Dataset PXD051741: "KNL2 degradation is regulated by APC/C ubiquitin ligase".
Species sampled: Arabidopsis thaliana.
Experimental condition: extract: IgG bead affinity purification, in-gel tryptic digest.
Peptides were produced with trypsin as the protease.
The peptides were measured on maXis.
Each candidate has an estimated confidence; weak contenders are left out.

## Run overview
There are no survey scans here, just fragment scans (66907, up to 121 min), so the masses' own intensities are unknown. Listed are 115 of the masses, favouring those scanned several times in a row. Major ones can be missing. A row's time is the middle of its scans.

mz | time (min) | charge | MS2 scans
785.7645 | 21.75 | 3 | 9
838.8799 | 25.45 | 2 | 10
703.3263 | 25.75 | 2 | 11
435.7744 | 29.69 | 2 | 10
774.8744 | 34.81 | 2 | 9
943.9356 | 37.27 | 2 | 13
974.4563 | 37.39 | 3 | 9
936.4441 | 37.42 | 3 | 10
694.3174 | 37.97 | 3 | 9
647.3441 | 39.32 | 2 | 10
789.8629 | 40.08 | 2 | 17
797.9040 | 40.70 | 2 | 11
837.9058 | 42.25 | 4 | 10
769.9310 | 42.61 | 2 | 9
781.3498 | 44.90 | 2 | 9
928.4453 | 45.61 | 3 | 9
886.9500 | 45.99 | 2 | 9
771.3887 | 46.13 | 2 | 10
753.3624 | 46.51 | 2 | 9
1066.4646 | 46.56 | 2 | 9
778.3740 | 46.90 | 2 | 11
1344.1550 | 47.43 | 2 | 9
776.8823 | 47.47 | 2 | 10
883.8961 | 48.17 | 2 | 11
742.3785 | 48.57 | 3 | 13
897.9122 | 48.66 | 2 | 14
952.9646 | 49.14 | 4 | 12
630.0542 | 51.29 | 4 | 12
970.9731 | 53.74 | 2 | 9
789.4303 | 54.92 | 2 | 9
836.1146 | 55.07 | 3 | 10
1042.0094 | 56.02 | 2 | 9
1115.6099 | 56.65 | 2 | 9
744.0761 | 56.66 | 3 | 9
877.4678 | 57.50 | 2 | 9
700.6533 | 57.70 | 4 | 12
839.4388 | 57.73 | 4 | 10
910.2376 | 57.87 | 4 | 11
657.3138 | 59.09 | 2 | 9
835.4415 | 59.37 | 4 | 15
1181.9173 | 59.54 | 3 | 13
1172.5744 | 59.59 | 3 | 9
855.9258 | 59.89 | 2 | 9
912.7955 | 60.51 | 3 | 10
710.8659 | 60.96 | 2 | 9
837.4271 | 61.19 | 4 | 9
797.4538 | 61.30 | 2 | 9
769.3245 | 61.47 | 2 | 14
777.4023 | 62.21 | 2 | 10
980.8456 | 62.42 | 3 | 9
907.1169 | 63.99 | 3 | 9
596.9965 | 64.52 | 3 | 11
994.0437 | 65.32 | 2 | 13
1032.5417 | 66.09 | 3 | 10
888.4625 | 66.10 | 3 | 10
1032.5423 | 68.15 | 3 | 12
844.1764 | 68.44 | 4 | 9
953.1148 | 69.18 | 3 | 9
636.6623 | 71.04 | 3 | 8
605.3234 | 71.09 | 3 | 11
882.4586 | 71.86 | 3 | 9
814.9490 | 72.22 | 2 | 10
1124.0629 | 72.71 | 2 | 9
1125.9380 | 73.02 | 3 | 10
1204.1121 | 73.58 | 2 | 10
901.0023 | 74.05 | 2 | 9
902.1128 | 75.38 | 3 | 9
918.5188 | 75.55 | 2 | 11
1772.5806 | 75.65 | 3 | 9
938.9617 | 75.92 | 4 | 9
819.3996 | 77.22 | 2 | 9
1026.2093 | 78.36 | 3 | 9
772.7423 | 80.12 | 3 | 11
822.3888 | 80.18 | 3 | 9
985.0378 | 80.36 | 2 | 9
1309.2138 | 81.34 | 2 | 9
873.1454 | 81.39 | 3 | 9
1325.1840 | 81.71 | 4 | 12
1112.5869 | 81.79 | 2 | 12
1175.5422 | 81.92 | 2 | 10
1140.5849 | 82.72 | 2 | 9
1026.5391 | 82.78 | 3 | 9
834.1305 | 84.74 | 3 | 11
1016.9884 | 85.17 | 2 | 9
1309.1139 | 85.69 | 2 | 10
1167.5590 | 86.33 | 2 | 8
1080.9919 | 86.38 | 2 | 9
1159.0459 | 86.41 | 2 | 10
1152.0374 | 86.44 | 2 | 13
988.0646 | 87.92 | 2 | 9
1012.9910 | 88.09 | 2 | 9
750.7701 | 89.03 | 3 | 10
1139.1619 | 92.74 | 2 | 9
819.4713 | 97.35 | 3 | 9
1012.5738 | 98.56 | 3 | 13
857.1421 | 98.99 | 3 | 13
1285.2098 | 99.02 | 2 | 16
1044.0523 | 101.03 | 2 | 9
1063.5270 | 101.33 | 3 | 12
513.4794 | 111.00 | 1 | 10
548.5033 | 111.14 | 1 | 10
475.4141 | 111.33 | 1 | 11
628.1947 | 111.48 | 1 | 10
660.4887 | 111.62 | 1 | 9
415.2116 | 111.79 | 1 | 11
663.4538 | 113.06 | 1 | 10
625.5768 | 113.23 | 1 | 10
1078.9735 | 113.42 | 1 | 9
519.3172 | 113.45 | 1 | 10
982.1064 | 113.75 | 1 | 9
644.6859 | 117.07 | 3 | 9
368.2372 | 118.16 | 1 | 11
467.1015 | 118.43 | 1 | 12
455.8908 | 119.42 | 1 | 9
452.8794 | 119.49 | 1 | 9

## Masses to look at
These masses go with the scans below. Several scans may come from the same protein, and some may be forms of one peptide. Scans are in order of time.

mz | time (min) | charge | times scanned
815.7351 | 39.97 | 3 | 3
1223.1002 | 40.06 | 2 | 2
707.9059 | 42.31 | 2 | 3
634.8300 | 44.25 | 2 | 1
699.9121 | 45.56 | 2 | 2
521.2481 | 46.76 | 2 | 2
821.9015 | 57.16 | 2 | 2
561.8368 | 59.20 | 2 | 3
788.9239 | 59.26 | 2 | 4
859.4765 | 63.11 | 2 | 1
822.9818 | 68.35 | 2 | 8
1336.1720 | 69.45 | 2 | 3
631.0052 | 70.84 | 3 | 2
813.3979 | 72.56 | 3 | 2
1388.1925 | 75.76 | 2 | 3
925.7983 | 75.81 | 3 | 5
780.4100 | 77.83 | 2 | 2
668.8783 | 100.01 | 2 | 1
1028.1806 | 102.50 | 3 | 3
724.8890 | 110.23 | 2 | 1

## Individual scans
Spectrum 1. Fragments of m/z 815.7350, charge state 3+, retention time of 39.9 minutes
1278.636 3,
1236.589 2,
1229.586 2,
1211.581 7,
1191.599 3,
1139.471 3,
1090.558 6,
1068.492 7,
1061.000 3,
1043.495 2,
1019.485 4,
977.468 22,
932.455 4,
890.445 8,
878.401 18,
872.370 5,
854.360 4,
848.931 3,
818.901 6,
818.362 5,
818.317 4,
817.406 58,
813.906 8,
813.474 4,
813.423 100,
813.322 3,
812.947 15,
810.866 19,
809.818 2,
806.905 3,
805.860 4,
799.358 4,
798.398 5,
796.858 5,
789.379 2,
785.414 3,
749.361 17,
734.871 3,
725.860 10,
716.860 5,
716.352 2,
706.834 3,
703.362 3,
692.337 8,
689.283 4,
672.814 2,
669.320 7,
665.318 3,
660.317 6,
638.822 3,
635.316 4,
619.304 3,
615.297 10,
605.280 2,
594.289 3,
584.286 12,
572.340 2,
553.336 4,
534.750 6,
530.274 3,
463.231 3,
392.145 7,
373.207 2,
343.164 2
Peak assignments:
y4+: 463.231
b11++: 534.750
b12++: 584.286
y6+: 635.316
b14-H2O++: 669.320
y7+: 692.337
b15-H2O++: 725.860
b15++: 734.871
y8+: 749.361
b17++: 848.931
b9-H2O+: 854.360
b9+: 872.370
y9+: 878.401
b20-H2O++: 932.455
y10+: 977.468
b11+: 1068.492
y11+: 1090.558
y12+: 1191.599
b13-H2O+: 1236.589
y13+: 1278.636
Proposed peptide: THEAASSTSPVVSTLVEGGATC(+57.02)VGK (90%)

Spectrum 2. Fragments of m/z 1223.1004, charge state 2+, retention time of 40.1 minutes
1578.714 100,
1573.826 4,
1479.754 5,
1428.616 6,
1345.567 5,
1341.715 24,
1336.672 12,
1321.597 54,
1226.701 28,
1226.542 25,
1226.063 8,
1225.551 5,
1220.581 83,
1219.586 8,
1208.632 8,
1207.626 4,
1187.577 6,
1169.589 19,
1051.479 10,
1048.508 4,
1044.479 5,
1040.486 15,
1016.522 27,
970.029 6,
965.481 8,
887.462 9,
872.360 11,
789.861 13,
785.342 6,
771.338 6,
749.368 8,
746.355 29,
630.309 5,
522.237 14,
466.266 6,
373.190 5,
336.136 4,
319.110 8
Peak assignments:
y8+: 749.368
b8+: 785.342
b9+: 872.360
y16+: 1573.826
Proposed peptide: THEAASSTSPVVSTLVEGGATC(+57.02)VGK (60%)

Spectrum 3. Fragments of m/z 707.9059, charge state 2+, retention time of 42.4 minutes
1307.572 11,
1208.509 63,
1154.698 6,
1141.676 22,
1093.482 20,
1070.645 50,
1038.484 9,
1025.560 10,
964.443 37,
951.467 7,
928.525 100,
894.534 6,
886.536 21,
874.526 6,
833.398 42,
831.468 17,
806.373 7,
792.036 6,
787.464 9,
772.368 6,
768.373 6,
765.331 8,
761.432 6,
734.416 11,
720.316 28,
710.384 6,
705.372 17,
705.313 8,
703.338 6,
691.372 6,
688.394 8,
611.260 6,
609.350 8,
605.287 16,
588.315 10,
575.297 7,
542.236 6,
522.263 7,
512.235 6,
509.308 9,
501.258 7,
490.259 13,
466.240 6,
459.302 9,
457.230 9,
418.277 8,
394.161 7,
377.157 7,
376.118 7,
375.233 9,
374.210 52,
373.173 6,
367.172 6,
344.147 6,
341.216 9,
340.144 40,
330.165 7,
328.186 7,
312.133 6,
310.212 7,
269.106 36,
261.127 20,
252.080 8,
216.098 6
Peak assignments:
b2+: 261.127
b3-CH4SO+: 310.212
y3+: 341.216
b3+: 374.210
y5+: 509.308
int PPPQPA: 588.315
y7+: 734.416
y8+: 831.468
y9+: 928.525
y11+: 1154.698
Proposed peptide: LM(+15.99)LLPPPQPAPPK (90%)

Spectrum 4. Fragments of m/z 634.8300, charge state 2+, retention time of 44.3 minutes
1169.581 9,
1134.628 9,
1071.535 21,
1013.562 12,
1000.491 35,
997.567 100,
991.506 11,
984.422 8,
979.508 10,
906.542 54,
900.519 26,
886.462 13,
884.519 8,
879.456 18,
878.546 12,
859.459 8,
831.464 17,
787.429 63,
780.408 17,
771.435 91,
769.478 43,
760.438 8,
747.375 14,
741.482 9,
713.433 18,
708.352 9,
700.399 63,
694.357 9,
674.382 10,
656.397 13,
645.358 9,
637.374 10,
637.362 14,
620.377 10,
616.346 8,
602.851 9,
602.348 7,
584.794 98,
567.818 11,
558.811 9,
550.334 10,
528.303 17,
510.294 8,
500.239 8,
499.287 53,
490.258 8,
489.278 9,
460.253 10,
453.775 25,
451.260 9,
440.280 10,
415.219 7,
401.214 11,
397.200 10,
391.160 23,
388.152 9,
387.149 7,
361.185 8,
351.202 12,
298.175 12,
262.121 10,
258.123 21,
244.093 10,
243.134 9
Peak assignments:
y3+: 351.202
y11++: 584.794
y6+: 620.377
y7+: 780.408
y9+: 1000.491
y10+: 1071.535
Proposed peptide: VPAGYC(+57.02)GVLGFK picked at isotope +1 (99%)

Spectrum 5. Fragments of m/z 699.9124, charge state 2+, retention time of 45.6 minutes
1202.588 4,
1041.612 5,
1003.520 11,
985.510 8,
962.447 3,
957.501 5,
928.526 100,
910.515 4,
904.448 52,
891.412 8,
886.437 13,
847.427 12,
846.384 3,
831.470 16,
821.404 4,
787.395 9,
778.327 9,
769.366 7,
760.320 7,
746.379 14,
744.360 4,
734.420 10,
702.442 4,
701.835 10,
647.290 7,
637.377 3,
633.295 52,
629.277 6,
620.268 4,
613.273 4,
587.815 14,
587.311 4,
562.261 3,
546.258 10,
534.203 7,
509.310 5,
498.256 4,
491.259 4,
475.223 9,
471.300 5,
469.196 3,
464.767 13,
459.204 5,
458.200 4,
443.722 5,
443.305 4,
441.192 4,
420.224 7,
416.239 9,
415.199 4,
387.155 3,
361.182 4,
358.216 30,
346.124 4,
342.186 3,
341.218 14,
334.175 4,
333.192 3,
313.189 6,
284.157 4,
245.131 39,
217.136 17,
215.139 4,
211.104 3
Compared with scan 3, the neutral mass is about 15.99 Da lighter. Shared peaks include that scan's y3+, y5+, y7+, y8+ and y9+. Shifted by that mass: scan 3's b3+ to 358.216.
Peak assignments:
a2+: 217.136
b2+: 245.131
y3+: 341.218
b3+: 358.216
y8++: 416.239
int PPPQ: 420.224
a4+: 443.305
y9++: 464.767
b4+: 471.300
int PPQPA: 491.259
y5+: 509.310
y7+: 734.420
y8+: 831.470
y9+: 928.526
y10+: 1041.612
Proposed peptide: LMLLPPPQPAPPK (99%)
Probable co-eluting peptide: MISTSEEIAQVGTISANGER (3+), giving y3+ 361.182, y4+ 475.223, y6+ 633.295, y7+ 746.379, b7+ 778.327, y8+ 847.427, b8+ 891.412, y9+ 904.448, b9+ 962.447, y10+ 1003.520

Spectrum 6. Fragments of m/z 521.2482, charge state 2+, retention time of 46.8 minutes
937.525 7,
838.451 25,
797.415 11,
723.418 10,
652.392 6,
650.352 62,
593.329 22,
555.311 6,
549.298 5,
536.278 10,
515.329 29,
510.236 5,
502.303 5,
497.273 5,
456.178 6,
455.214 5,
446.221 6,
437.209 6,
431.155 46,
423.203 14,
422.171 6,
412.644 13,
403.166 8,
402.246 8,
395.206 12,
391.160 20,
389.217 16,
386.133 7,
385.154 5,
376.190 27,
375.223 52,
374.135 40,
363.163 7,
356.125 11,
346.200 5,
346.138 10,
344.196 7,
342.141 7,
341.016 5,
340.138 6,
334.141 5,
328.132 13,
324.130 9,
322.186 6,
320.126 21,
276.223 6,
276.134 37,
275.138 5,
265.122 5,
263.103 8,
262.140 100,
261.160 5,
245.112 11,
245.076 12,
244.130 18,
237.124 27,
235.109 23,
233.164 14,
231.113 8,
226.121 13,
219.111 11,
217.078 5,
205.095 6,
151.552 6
Peak assignments:
int FG: 205.095
int AF: 219.111
int FI-CO: 233.164
int DF-CO: 235.109
y2-H2O+: 244.130
b2+: 245.076
y2-NH3+: 245.112
int FI: 261.160
y2+: 262.140
int DF: 263.103
int FGA: 276.134
int DFG: 320.126
b3-H2O+: 374.135
y3+: 375.223
int GAFI: 389.217
int DFGA: 391.160
int FGAF: 423.203
b4-H2O+: 431.155
y5+: 593.329
y6+: 650.352
y7+: 797.415
Proposed peptide: EDFGAFIDK (99%)

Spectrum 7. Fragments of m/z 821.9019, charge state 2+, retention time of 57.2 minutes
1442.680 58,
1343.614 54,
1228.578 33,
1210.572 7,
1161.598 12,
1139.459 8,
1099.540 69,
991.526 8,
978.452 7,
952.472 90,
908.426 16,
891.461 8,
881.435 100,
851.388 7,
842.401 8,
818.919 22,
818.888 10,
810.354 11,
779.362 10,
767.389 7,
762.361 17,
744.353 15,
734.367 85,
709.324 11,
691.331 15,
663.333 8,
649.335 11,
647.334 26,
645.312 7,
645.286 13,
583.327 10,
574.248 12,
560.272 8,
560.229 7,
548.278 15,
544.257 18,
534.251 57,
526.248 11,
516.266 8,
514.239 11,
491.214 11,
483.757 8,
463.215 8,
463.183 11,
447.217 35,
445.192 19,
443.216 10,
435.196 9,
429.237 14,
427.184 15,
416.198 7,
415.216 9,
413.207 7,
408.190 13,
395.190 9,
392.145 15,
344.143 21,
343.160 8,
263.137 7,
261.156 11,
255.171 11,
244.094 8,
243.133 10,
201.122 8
Peak assignments:
b2+: 201.122
int EN: 244.094
y2+: 261.156
int VDE: 344.143
int DEF: 392.145
b4+: 415.216
int VVDE: 443.216
y4+: 447.217
int DEFA: 463.183
int VDEF: 491.214
a5+: 516.266
b5-H2O+: 526.248
y5+: 534.251
b5+: 544.257
y6+: 647.334
a6+: 663.333
b6+: 691.331
y7+: 734.367
b7-H2O+: 744.353
b7+: 762.361
y8+: 881.435
y9+: 952.472
b9-H2O+: 978.452
y10+: 1099.540
y11-H2O+: 1210.572
y11+: 1228.578
y12+: 1343.614
y13+: 1442.680
Proposed peptide: TVVDEFAFSISGENK (99%)

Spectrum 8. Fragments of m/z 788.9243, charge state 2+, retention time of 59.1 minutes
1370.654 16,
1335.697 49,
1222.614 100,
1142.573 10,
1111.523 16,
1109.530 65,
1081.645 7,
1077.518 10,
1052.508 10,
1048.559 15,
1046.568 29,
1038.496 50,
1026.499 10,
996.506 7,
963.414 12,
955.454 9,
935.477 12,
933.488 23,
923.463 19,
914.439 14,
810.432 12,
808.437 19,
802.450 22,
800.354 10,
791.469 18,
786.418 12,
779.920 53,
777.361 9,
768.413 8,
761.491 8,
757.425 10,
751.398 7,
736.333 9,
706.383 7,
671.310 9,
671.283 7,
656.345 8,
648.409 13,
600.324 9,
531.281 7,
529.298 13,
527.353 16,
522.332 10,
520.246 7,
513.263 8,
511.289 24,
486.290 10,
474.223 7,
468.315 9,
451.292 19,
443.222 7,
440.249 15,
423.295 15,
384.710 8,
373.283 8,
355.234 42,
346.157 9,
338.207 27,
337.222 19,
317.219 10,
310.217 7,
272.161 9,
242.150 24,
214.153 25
Peak assignments:
a2+: 214.153
b2+: 242.150
b3-H2O+: 337.222
b3-NH3+: 338.207
b3+: 355.234
y3+: 373.283
b4-NH3+: 451.292
b4+: 468.315
b5-NH3+: 522.332
y5+: 648.409
b7-H2O+: 751.398
parent-H2O++: 779.920
y6+: 808.437
y7+: 923.463
y8+: 1038.496
y9+: 1109.530
y10+: 1222.614
y11+: 1335.697
Proposed peptide: QIILADDC(+57.02)FQLLK (99%)
Probable co-eluting peptide: SALASVIMGM(+15.99)APILGK (2+), giving b3+ 272.161, y3+ 317.219, y5+ 527.353, b6+ 529.298, y8+ 802.450, y9+ 933.488, y10+ 1046.568

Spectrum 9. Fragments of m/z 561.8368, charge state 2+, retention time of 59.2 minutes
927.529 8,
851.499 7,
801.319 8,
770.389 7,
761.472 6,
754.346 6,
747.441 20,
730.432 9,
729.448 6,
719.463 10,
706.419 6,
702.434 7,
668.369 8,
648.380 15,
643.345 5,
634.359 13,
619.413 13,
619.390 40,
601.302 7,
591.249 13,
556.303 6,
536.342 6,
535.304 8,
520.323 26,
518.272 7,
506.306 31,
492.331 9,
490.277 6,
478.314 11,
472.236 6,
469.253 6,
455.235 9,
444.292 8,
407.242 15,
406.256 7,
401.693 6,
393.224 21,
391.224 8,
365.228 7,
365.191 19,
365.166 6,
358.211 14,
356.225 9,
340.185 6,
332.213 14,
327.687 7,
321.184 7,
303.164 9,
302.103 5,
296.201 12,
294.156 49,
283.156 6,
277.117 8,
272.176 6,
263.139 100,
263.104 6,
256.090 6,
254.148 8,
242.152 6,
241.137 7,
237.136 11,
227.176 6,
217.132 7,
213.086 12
Peak assignments:
y2+: 263.139
b3+: 294.156
y3-H2O+: 358.211
b7-H2O++: 365.228
b4+: 393.224
int GHVL: 407.242
a5+: 478.314
b5+: 506.306
b6+: 619.390
b7-H2O+: 729.448
b7-NH3+: 730.432
b7+: 747.441
Proposed peptide: VGHVLLQLPF (99%)

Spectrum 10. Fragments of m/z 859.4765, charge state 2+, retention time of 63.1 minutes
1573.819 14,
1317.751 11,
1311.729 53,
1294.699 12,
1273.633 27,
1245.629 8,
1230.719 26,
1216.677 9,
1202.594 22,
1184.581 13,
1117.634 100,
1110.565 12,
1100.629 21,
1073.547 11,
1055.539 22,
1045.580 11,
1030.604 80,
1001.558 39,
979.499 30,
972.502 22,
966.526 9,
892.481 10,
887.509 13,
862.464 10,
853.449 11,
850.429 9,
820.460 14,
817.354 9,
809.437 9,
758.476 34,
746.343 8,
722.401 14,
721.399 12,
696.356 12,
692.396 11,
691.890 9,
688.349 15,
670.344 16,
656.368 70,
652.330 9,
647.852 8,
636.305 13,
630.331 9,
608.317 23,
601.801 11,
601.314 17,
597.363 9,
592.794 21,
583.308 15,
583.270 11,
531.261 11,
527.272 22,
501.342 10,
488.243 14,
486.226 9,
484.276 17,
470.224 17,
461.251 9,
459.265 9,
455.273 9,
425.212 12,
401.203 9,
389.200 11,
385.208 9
Peak assignments:
int SLSP: 385.208
b4+: 401.203
y4+: 461.251
b5-H2O+: 470.224
b6-H2O+: 583.308
b6+: 601.314
y5+: 608.317
b7-H2O+: 670.344
b7+: 688.349
y6+: 721.399
y7+: 820.460
y9+: 1030.604
y10+: 1117.634
y11+: 1230.719
y12+: 1317.751
Proposed peptide: ALESSLSPIVIFATNR (99%)

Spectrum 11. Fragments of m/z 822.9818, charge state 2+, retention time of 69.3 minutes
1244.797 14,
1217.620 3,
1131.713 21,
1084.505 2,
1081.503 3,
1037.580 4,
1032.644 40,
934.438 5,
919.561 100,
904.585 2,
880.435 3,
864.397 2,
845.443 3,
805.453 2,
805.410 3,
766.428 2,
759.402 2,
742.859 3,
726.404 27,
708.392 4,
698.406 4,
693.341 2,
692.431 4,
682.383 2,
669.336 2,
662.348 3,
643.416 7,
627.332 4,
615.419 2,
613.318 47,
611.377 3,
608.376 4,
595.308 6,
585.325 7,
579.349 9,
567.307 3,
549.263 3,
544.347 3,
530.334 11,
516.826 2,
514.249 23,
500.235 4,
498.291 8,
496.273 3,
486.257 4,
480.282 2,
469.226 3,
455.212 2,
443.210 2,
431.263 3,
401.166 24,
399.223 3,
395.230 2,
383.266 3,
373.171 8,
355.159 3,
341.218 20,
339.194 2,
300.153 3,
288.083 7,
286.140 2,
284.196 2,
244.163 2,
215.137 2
Peak assignments:
int TL: 215.137
y2+: 244.163
int GIL: 284.196
int DGI: 286.140
b3+: 288.083
y3+: 341.218
a4+: 373.171
int GILV: 383.266
int DGIL: 399.223
b4+: 401.166
int PTLPA: 480.282
a5+: 486.257
b5+: 514.249
y10++: 516.826
int PTLPAV: 579.349
a6+: 585.325
b6-H2O+: 595.308
y6+: 608.376
b6+: 613.318
a7+: 698.406
b7-H2O+: 708.392
b7+: 726.404
y9+: 919.561
y10+: 1032.644
b10+: 1037.580
y11+: 1131.713
y12+: 1244.797
Proposed peptide: DDGILVIPTLPAVPPK (99%)

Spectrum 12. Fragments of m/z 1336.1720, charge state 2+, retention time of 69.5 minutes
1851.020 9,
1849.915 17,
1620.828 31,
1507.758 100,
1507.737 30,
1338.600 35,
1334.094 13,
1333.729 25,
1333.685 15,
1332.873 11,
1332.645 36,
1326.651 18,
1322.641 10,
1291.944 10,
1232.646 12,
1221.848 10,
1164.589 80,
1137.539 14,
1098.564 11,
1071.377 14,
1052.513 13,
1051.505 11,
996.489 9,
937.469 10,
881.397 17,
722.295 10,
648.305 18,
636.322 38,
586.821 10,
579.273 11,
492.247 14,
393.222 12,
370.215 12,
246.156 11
Peak assignments:
y2+: 246.156
y3+: 393.222
b6+: 579.273
y5+: 636.322
b7-H2O+: 648.305
b9+: 881.397
y8+: 937.469
b11+: 1051.505
b11+ isotope: 1052.513
b12+: 1164.589
y14+: 1507.758
y15+: 1620.828
b19+: 1849.915
Proposed peptide: SSYGAISNTGIIPVSSSLDSVGWFAR (90%)

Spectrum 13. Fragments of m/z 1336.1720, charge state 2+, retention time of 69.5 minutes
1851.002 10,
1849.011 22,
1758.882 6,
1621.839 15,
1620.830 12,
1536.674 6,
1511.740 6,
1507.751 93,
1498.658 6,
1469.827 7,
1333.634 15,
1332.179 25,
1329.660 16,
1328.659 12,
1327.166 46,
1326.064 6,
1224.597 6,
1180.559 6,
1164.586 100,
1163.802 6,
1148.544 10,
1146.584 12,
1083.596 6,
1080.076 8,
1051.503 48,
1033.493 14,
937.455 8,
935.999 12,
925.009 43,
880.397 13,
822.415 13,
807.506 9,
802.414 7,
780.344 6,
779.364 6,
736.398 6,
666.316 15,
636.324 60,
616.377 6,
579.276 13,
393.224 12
Same precursor as scan 12 and at about the same time. The peaks in common include scan 12's b6+, b11+, b12+, y3+, y5+, y8+, y14+ and y15+.
Peak assignments:
y3+: 393.224
b6+: 579.276
y5+: 636.324
b8+: 780.344
y15-NH3++: 802.414
y8+: 937.455
b11-H2O+: 1033.493
b11+: 1051.503
b12-H2O+: 1146.584
b12+: 1164.586
y11+: 1224.597
parent-H2O++: 1327.166
y14+: 1507.751
y15+: 1620.830
y15+ isotope: 1621.839
Proposed peptide: SSYGAISNTGIIPVSSSLDSVGWFAR (90%)

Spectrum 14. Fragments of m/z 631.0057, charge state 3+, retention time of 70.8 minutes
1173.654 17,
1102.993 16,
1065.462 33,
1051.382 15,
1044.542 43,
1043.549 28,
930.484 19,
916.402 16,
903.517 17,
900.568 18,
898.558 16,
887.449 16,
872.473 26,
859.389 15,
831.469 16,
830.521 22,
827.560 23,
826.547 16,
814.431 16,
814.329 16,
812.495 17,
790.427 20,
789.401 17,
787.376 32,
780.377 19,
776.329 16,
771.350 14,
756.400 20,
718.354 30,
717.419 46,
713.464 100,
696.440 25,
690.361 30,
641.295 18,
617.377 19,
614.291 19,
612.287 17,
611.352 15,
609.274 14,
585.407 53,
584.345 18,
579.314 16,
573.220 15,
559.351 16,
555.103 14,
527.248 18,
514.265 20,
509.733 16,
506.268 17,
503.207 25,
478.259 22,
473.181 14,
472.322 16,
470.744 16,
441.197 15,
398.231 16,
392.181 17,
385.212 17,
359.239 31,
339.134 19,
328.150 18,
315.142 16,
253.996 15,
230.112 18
Peak assignments:
b2+: 230.112
y3+: 359.239
int IYD: 392.181
y4+: 472.322
b4+: 506.268
y5+: 585.407
y6-NH3+: 696.440
y6+: 713.464
b6+: 718.354
b7-H2O+: 787.376
y7+: 826.547
b8-H2O+: 916.402
b9+: 1065.462
y10+: 1173.654
Proposed peptide: TQIYDPSEMIQIIAIR (99%)

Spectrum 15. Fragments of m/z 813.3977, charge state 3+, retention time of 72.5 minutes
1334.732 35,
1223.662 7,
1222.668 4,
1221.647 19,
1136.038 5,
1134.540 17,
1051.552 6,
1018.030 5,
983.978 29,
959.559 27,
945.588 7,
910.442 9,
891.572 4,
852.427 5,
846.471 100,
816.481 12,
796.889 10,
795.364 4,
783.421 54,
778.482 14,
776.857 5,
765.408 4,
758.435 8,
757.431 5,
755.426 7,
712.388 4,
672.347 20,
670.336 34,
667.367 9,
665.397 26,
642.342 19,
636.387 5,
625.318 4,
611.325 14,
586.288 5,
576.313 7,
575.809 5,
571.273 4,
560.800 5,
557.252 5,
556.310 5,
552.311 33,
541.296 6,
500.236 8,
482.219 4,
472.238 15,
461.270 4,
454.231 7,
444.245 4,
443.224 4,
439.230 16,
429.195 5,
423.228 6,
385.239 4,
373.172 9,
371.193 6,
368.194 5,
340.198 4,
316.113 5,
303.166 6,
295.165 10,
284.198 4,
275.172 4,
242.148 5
Peak assignments:
b4+: 373.172
a5+: 444.245
b5-H2O+: 454.231
b5+: 472.238
y10++: 586.288
y5+: 672.347
y16++: 910.442
y17++: 983.978
y20++: 1134.540
Proposed peptide: AVSDVFDITGYVTGFGHPDWVR (90%)

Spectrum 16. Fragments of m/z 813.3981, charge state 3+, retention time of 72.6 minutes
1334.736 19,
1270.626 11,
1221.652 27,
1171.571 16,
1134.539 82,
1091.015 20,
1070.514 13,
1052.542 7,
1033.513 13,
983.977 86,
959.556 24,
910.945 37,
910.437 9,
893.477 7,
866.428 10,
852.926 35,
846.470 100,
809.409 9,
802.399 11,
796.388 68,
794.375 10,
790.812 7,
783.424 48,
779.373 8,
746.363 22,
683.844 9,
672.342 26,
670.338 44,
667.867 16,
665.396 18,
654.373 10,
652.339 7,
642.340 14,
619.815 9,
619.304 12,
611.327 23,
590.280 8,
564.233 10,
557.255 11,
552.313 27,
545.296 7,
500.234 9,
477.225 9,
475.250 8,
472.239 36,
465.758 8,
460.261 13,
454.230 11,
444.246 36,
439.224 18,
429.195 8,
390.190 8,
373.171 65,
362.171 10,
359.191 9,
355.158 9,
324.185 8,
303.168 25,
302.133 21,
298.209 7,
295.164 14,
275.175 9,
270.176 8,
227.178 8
The same precursor as scan 15 and at about the same time. The peaks in common include scan 15's b4+, b5+, y5+, y16++, y17++ and y20++.
Peak assignments:
int VSD: 302.133
b4-H2O+: 355.158
int DVF: 362.171
b4+: 373.171
a5+: 444.246
b5-H2O+: 454.230
y3+: 460.261
b5+: 472.239
int VFDI: 475.250
b6+: 619.304
y5+: 672.342
y14++: 796.388
y6+: 809.409
y15++: 852.926
y7+: 866.428
y16++: 910.437
y17++: 983.977
y18++: 1033.513
y9+: 1070.514
y19++: 1091.015
y20++: 1134.539
y10+: 1171.571
y11+: 1270.626
Proposed peptide: AVSDVFDITGYVTGFGHPDWVR (99%)

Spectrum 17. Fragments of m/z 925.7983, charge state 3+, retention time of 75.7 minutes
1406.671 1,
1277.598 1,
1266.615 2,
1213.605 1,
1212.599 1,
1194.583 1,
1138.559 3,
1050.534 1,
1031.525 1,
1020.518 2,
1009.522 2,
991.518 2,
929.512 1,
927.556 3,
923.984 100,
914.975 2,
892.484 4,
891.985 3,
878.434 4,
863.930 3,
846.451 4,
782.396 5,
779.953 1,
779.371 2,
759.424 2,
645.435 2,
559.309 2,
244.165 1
Peak assignments:
y2+: 244.165
y5+: 559.309
y7+: 759.424
y14++: 782.396
y8+: 846.451
y15++: 863.930
y9-H2O+: 991.518
y9+: 1009.522
b9-H2O+: 1031.525
y10+: 1138.559
b10-H2O+: 1194.583
b10+: 1212.599
b10+ isotope: 1213.605
y11+: 1266.615
Proposed peptide: FLLDTVQTMYPSLQEYSSIVTDPK (90%)

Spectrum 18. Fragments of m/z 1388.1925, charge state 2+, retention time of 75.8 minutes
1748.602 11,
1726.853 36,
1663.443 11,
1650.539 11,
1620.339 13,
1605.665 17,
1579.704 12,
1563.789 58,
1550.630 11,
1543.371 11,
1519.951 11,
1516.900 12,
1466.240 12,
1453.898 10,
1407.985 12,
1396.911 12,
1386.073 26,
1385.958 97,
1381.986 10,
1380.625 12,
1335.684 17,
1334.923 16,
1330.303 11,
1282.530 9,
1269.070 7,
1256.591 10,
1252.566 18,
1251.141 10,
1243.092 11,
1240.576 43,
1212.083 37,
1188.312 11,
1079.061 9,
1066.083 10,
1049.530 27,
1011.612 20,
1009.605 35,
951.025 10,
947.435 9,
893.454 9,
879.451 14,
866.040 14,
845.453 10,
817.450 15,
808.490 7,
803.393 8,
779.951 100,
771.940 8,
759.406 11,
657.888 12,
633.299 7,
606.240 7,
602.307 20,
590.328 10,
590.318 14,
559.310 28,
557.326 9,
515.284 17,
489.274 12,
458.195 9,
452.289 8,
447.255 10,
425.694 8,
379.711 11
Peak assignments:
b4+: 489.274
y5+: 559.310
b5+: 590.318
b7+: 817.450
b9+: 1049.530
y14+: 1563.789
y15+: 1726.853
Proposed peptide: FLLDTVQTMYPSLQEYSSIVTDPK (90%)

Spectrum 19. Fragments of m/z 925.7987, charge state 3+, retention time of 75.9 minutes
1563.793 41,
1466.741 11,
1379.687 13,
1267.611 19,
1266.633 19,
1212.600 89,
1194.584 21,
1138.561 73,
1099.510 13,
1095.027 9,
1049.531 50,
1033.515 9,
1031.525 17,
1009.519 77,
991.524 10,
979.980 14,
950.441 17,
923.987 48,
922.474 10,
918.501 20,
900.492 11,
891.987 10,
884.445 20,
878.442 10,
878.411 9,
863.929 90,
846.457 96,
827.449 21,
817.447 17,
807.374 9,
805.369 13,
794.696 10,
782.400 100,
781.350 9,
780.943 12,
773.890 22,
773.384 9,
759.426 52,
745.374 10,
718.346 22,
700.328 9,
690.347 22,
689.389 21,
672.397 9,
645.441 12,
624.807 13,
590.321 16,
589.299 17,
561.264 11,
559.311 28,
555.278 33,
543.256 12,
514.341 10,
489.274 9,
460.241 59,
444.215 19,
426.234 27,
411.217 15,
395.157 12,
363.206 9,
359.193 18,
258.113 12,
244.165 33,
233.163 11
Same precursor as scan 17 and at about the same time. Recurring here: scan 17's y5+, y7+, y8+, y9+, y10+, y11+, y14++ and y15++.
Peak assignments:
a2+: 233.163
y2+: 244.165
y3+: 359.193
int PSLQ: 426.234
y4+: 460.241
b4+: 489.274
int PSLQE: 555.278
y5+: 559.311
y10-NH3++: 561.264
b5+: 590.321
y11-H2O++: 624.807
y6+: 672.397
b6+: 689.389
y12++: 690.347
int PSLQEY: 718.346
y7+: 759.426
y14-H2O++: 773.384
y14-NH3++: 773.890
y14++: 782.400
b7+: 817.447
y8+: 846.457
y15++: 863.929
b8-H2O+: 900.492
b8+: 918.501
y17++: 979.980
y9-H2O+: 991.524
y9+: 1009.519
b9-H2O+: 1031.525
b9+: 1049.531
y10+: 1138.561
b10-H2O+: 1194.584
b10+: 1212.600
y11+: 1266.633
y12+: 1379.687
y13+: 1466.741
y14+: 1563.793
Proposed peptide: FLLDTVQTMYPSLQEYSSIVTDPK (99%)

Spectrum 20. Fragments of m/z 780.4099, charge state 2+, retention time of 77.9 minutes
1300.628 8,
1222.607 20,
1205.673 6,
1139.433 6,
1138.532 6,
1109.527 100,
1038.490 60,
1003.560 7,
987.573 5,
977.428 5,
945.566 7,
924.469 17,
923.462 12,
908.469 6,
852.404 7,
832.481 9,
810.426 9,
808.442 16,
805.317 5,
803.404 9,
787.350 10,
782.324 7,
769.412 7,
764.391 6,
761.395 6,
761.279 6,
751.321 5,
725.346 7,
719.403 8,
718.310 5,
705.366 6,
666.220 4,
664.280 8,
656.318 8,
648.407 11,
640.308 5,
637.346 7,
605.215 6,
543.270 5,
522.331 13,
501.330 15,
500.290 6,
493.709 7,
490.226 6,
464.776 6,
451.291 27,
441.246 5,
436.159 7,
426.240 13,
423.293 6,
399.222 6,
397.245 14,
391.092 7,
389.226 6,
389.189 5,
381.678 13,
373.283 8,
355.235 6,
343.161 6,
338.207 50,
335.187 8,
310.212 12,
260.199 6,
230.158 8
Against scan 8, this peptide measures about 17.03 Da lighter. The peaks in common include scan 8's y3+, y5+, y6+, y7+, y8+, y9+ and y10+. Moved by the same mass: scan 8's b3+ to 338.207, b4+ to 451.291.
Peak assignments:
y2+: 260.199
a3+: 310.212
b3+: 338.207
int QLL: 355.235
y3+: 373.283
int DDC(+57.02): 391.092
a4+: 423.293
b4+: 451.291
y4+: 501.330
b5+: 522.331
b6+: 637.346
y5+: 648.407
y6+: 808.442
y7+: 923.462
y8+: 1038.490
y9+: 1109.527
y10+: 1222.607
b11+: 1300.628
Proposed peptide: (-17.03)-QIILADDC(+57.02)FQLLK (99%)

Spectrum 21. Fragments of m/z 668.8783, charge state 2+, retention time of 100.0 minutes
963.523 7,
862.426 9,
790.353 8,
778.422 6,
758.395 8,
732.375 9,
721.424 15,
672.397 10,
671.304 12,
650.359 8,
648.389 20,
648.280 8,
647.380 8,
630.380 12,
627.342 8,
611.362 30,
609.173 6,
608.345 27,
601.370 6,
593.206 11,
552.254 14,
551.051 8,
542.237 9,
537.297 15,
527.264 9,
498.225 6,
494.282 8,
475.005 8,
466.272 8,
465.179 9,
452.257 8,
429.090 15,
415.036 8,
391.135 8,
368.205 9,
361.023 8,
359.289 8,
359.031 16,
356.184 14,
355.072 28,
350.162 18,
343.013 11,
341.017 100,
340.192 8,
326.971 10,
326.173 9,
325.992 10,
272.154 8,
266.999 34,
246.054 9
Peak assignments:
b5+: 608.345
b6+: 721.424
y9+: 963.523
Proposed peptide: LFISFIPADSVK (55%)

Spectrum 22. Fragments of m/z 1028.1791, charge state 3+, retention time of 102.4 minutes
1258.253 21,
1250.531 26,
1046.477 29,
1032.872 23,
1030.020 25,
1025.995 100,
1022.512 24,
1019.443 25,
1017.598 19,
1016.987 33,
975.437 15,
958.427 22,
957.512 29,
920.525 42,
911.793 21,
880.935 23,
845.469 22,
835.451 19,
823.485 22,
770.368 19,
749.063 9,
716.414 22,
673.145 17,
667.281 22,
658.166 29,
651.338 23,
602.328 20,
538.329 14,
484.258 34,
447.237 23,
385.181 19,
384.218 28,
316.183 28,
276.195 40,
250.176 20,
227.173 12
Peak assignments: -
Proposed peptide: no confident match

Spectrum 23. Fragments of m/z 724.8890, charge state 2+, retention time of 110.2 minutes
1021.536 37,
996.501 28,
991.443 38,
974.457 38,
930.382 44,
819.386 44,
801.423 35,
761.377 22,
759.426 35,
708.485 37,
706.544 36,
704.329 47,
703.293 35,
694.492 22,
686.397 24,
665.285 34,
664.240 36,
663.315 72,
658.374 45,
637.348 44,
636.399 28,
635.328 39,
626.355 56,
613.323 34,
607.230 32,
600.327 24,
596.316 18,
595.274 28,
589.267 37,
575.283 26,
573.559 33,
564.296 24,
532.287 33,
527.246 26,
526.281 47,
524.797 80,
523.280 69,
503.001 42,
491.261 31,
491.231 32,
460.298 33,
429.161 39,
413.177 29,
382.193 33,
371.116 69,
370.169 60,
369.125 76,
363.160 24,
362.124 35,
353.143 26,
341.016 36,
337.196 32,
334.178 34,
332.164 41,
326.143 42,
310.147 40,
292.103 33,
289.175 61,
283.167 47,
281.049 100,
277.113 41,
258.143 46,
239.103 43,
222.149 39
Peak assignments: -
Proposed peptide: none found

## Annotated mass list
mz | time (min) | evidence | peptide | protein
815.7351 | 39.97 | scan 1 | THEAASSTSPVVSTLVEGGATC(+57.02)VGK | OEP64
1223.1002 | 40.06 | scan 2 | THEAASSTSPVVSTLVEGGATC(+57.02)VGK (uncertain) | OEP64, if the peptide is right
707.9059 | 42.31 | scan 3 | LM(+15.99)LLPPPQPAPPK | OEP64
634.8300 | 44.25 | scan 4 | VPAGYC(+57.02)GVLGFK picked at isotope +1 | OEP64
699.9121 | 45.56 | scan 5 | LMLLPPPQPAPPK | OEP64
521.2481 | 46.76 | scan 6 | EDFGAFIDK | OEP64
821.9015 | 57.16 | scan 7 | TVVDEFAFSISGENK | OEP64
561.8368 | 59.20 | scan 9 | VGHVLLQLPF | OEP64
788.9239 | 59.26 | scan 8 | QIILADDC(+57.02)FQLLK | OEP64
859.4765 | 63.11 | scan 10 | ALESSLSPIVIFATNR | RIN1
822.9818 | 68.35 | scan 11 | DDGILVIPTLPAVPPK | OEP64
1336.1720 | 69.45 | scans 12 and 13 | SSYGAISNTGIIPVSSSLDSVGWFAR | OEP64
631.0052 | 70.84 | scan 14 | TQIYDPSEMIQIIAIR | RIN1
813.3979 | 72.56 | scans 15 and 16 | AVSDVFDITGYVTGFGHPDWVR | OEP64
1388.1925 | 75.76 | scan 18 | FLLDTVQTMYPSLQEYSSIVTDPK | OEP64
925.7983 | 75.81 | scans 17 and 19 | FLLDTVQTMYPSLQEYSSIVTDPK | OEP64
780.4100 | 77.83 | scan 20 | (-17.03)-QIILADDC(+57.02)FQLLK | OEP64
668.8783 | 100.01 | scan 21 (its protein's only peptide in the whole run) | LFISFIPADSVK (uncertain) | Sporulation-specific protein (F4HZS8), if the peptide is right (rests on one peptide)
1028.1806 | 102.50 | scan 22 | unassigned | -
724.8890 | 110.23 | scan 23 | unassigned | -

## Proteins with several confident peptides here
- Scans 1, 3, 4, 5, 6, 7, 8, 9, 11, 12, 13, 15, 16, 17, 18, 19 and 20: 11 peptides of Outer envelope protein 64, chloroplastic (OEP64, Q9LVH5). These scans cover residues 32-53, 64-125, 170-207, 215-224, 232-244, 369-384 and 439-462 of its 589 residues. Scan 2 may belong here too.
- Scans 10 and 14: 2 peptides of RuvB-like protein 1 (RIN1, Q9FMR9). These scans cover residues 321-336 and 365-380 of its 458 residues.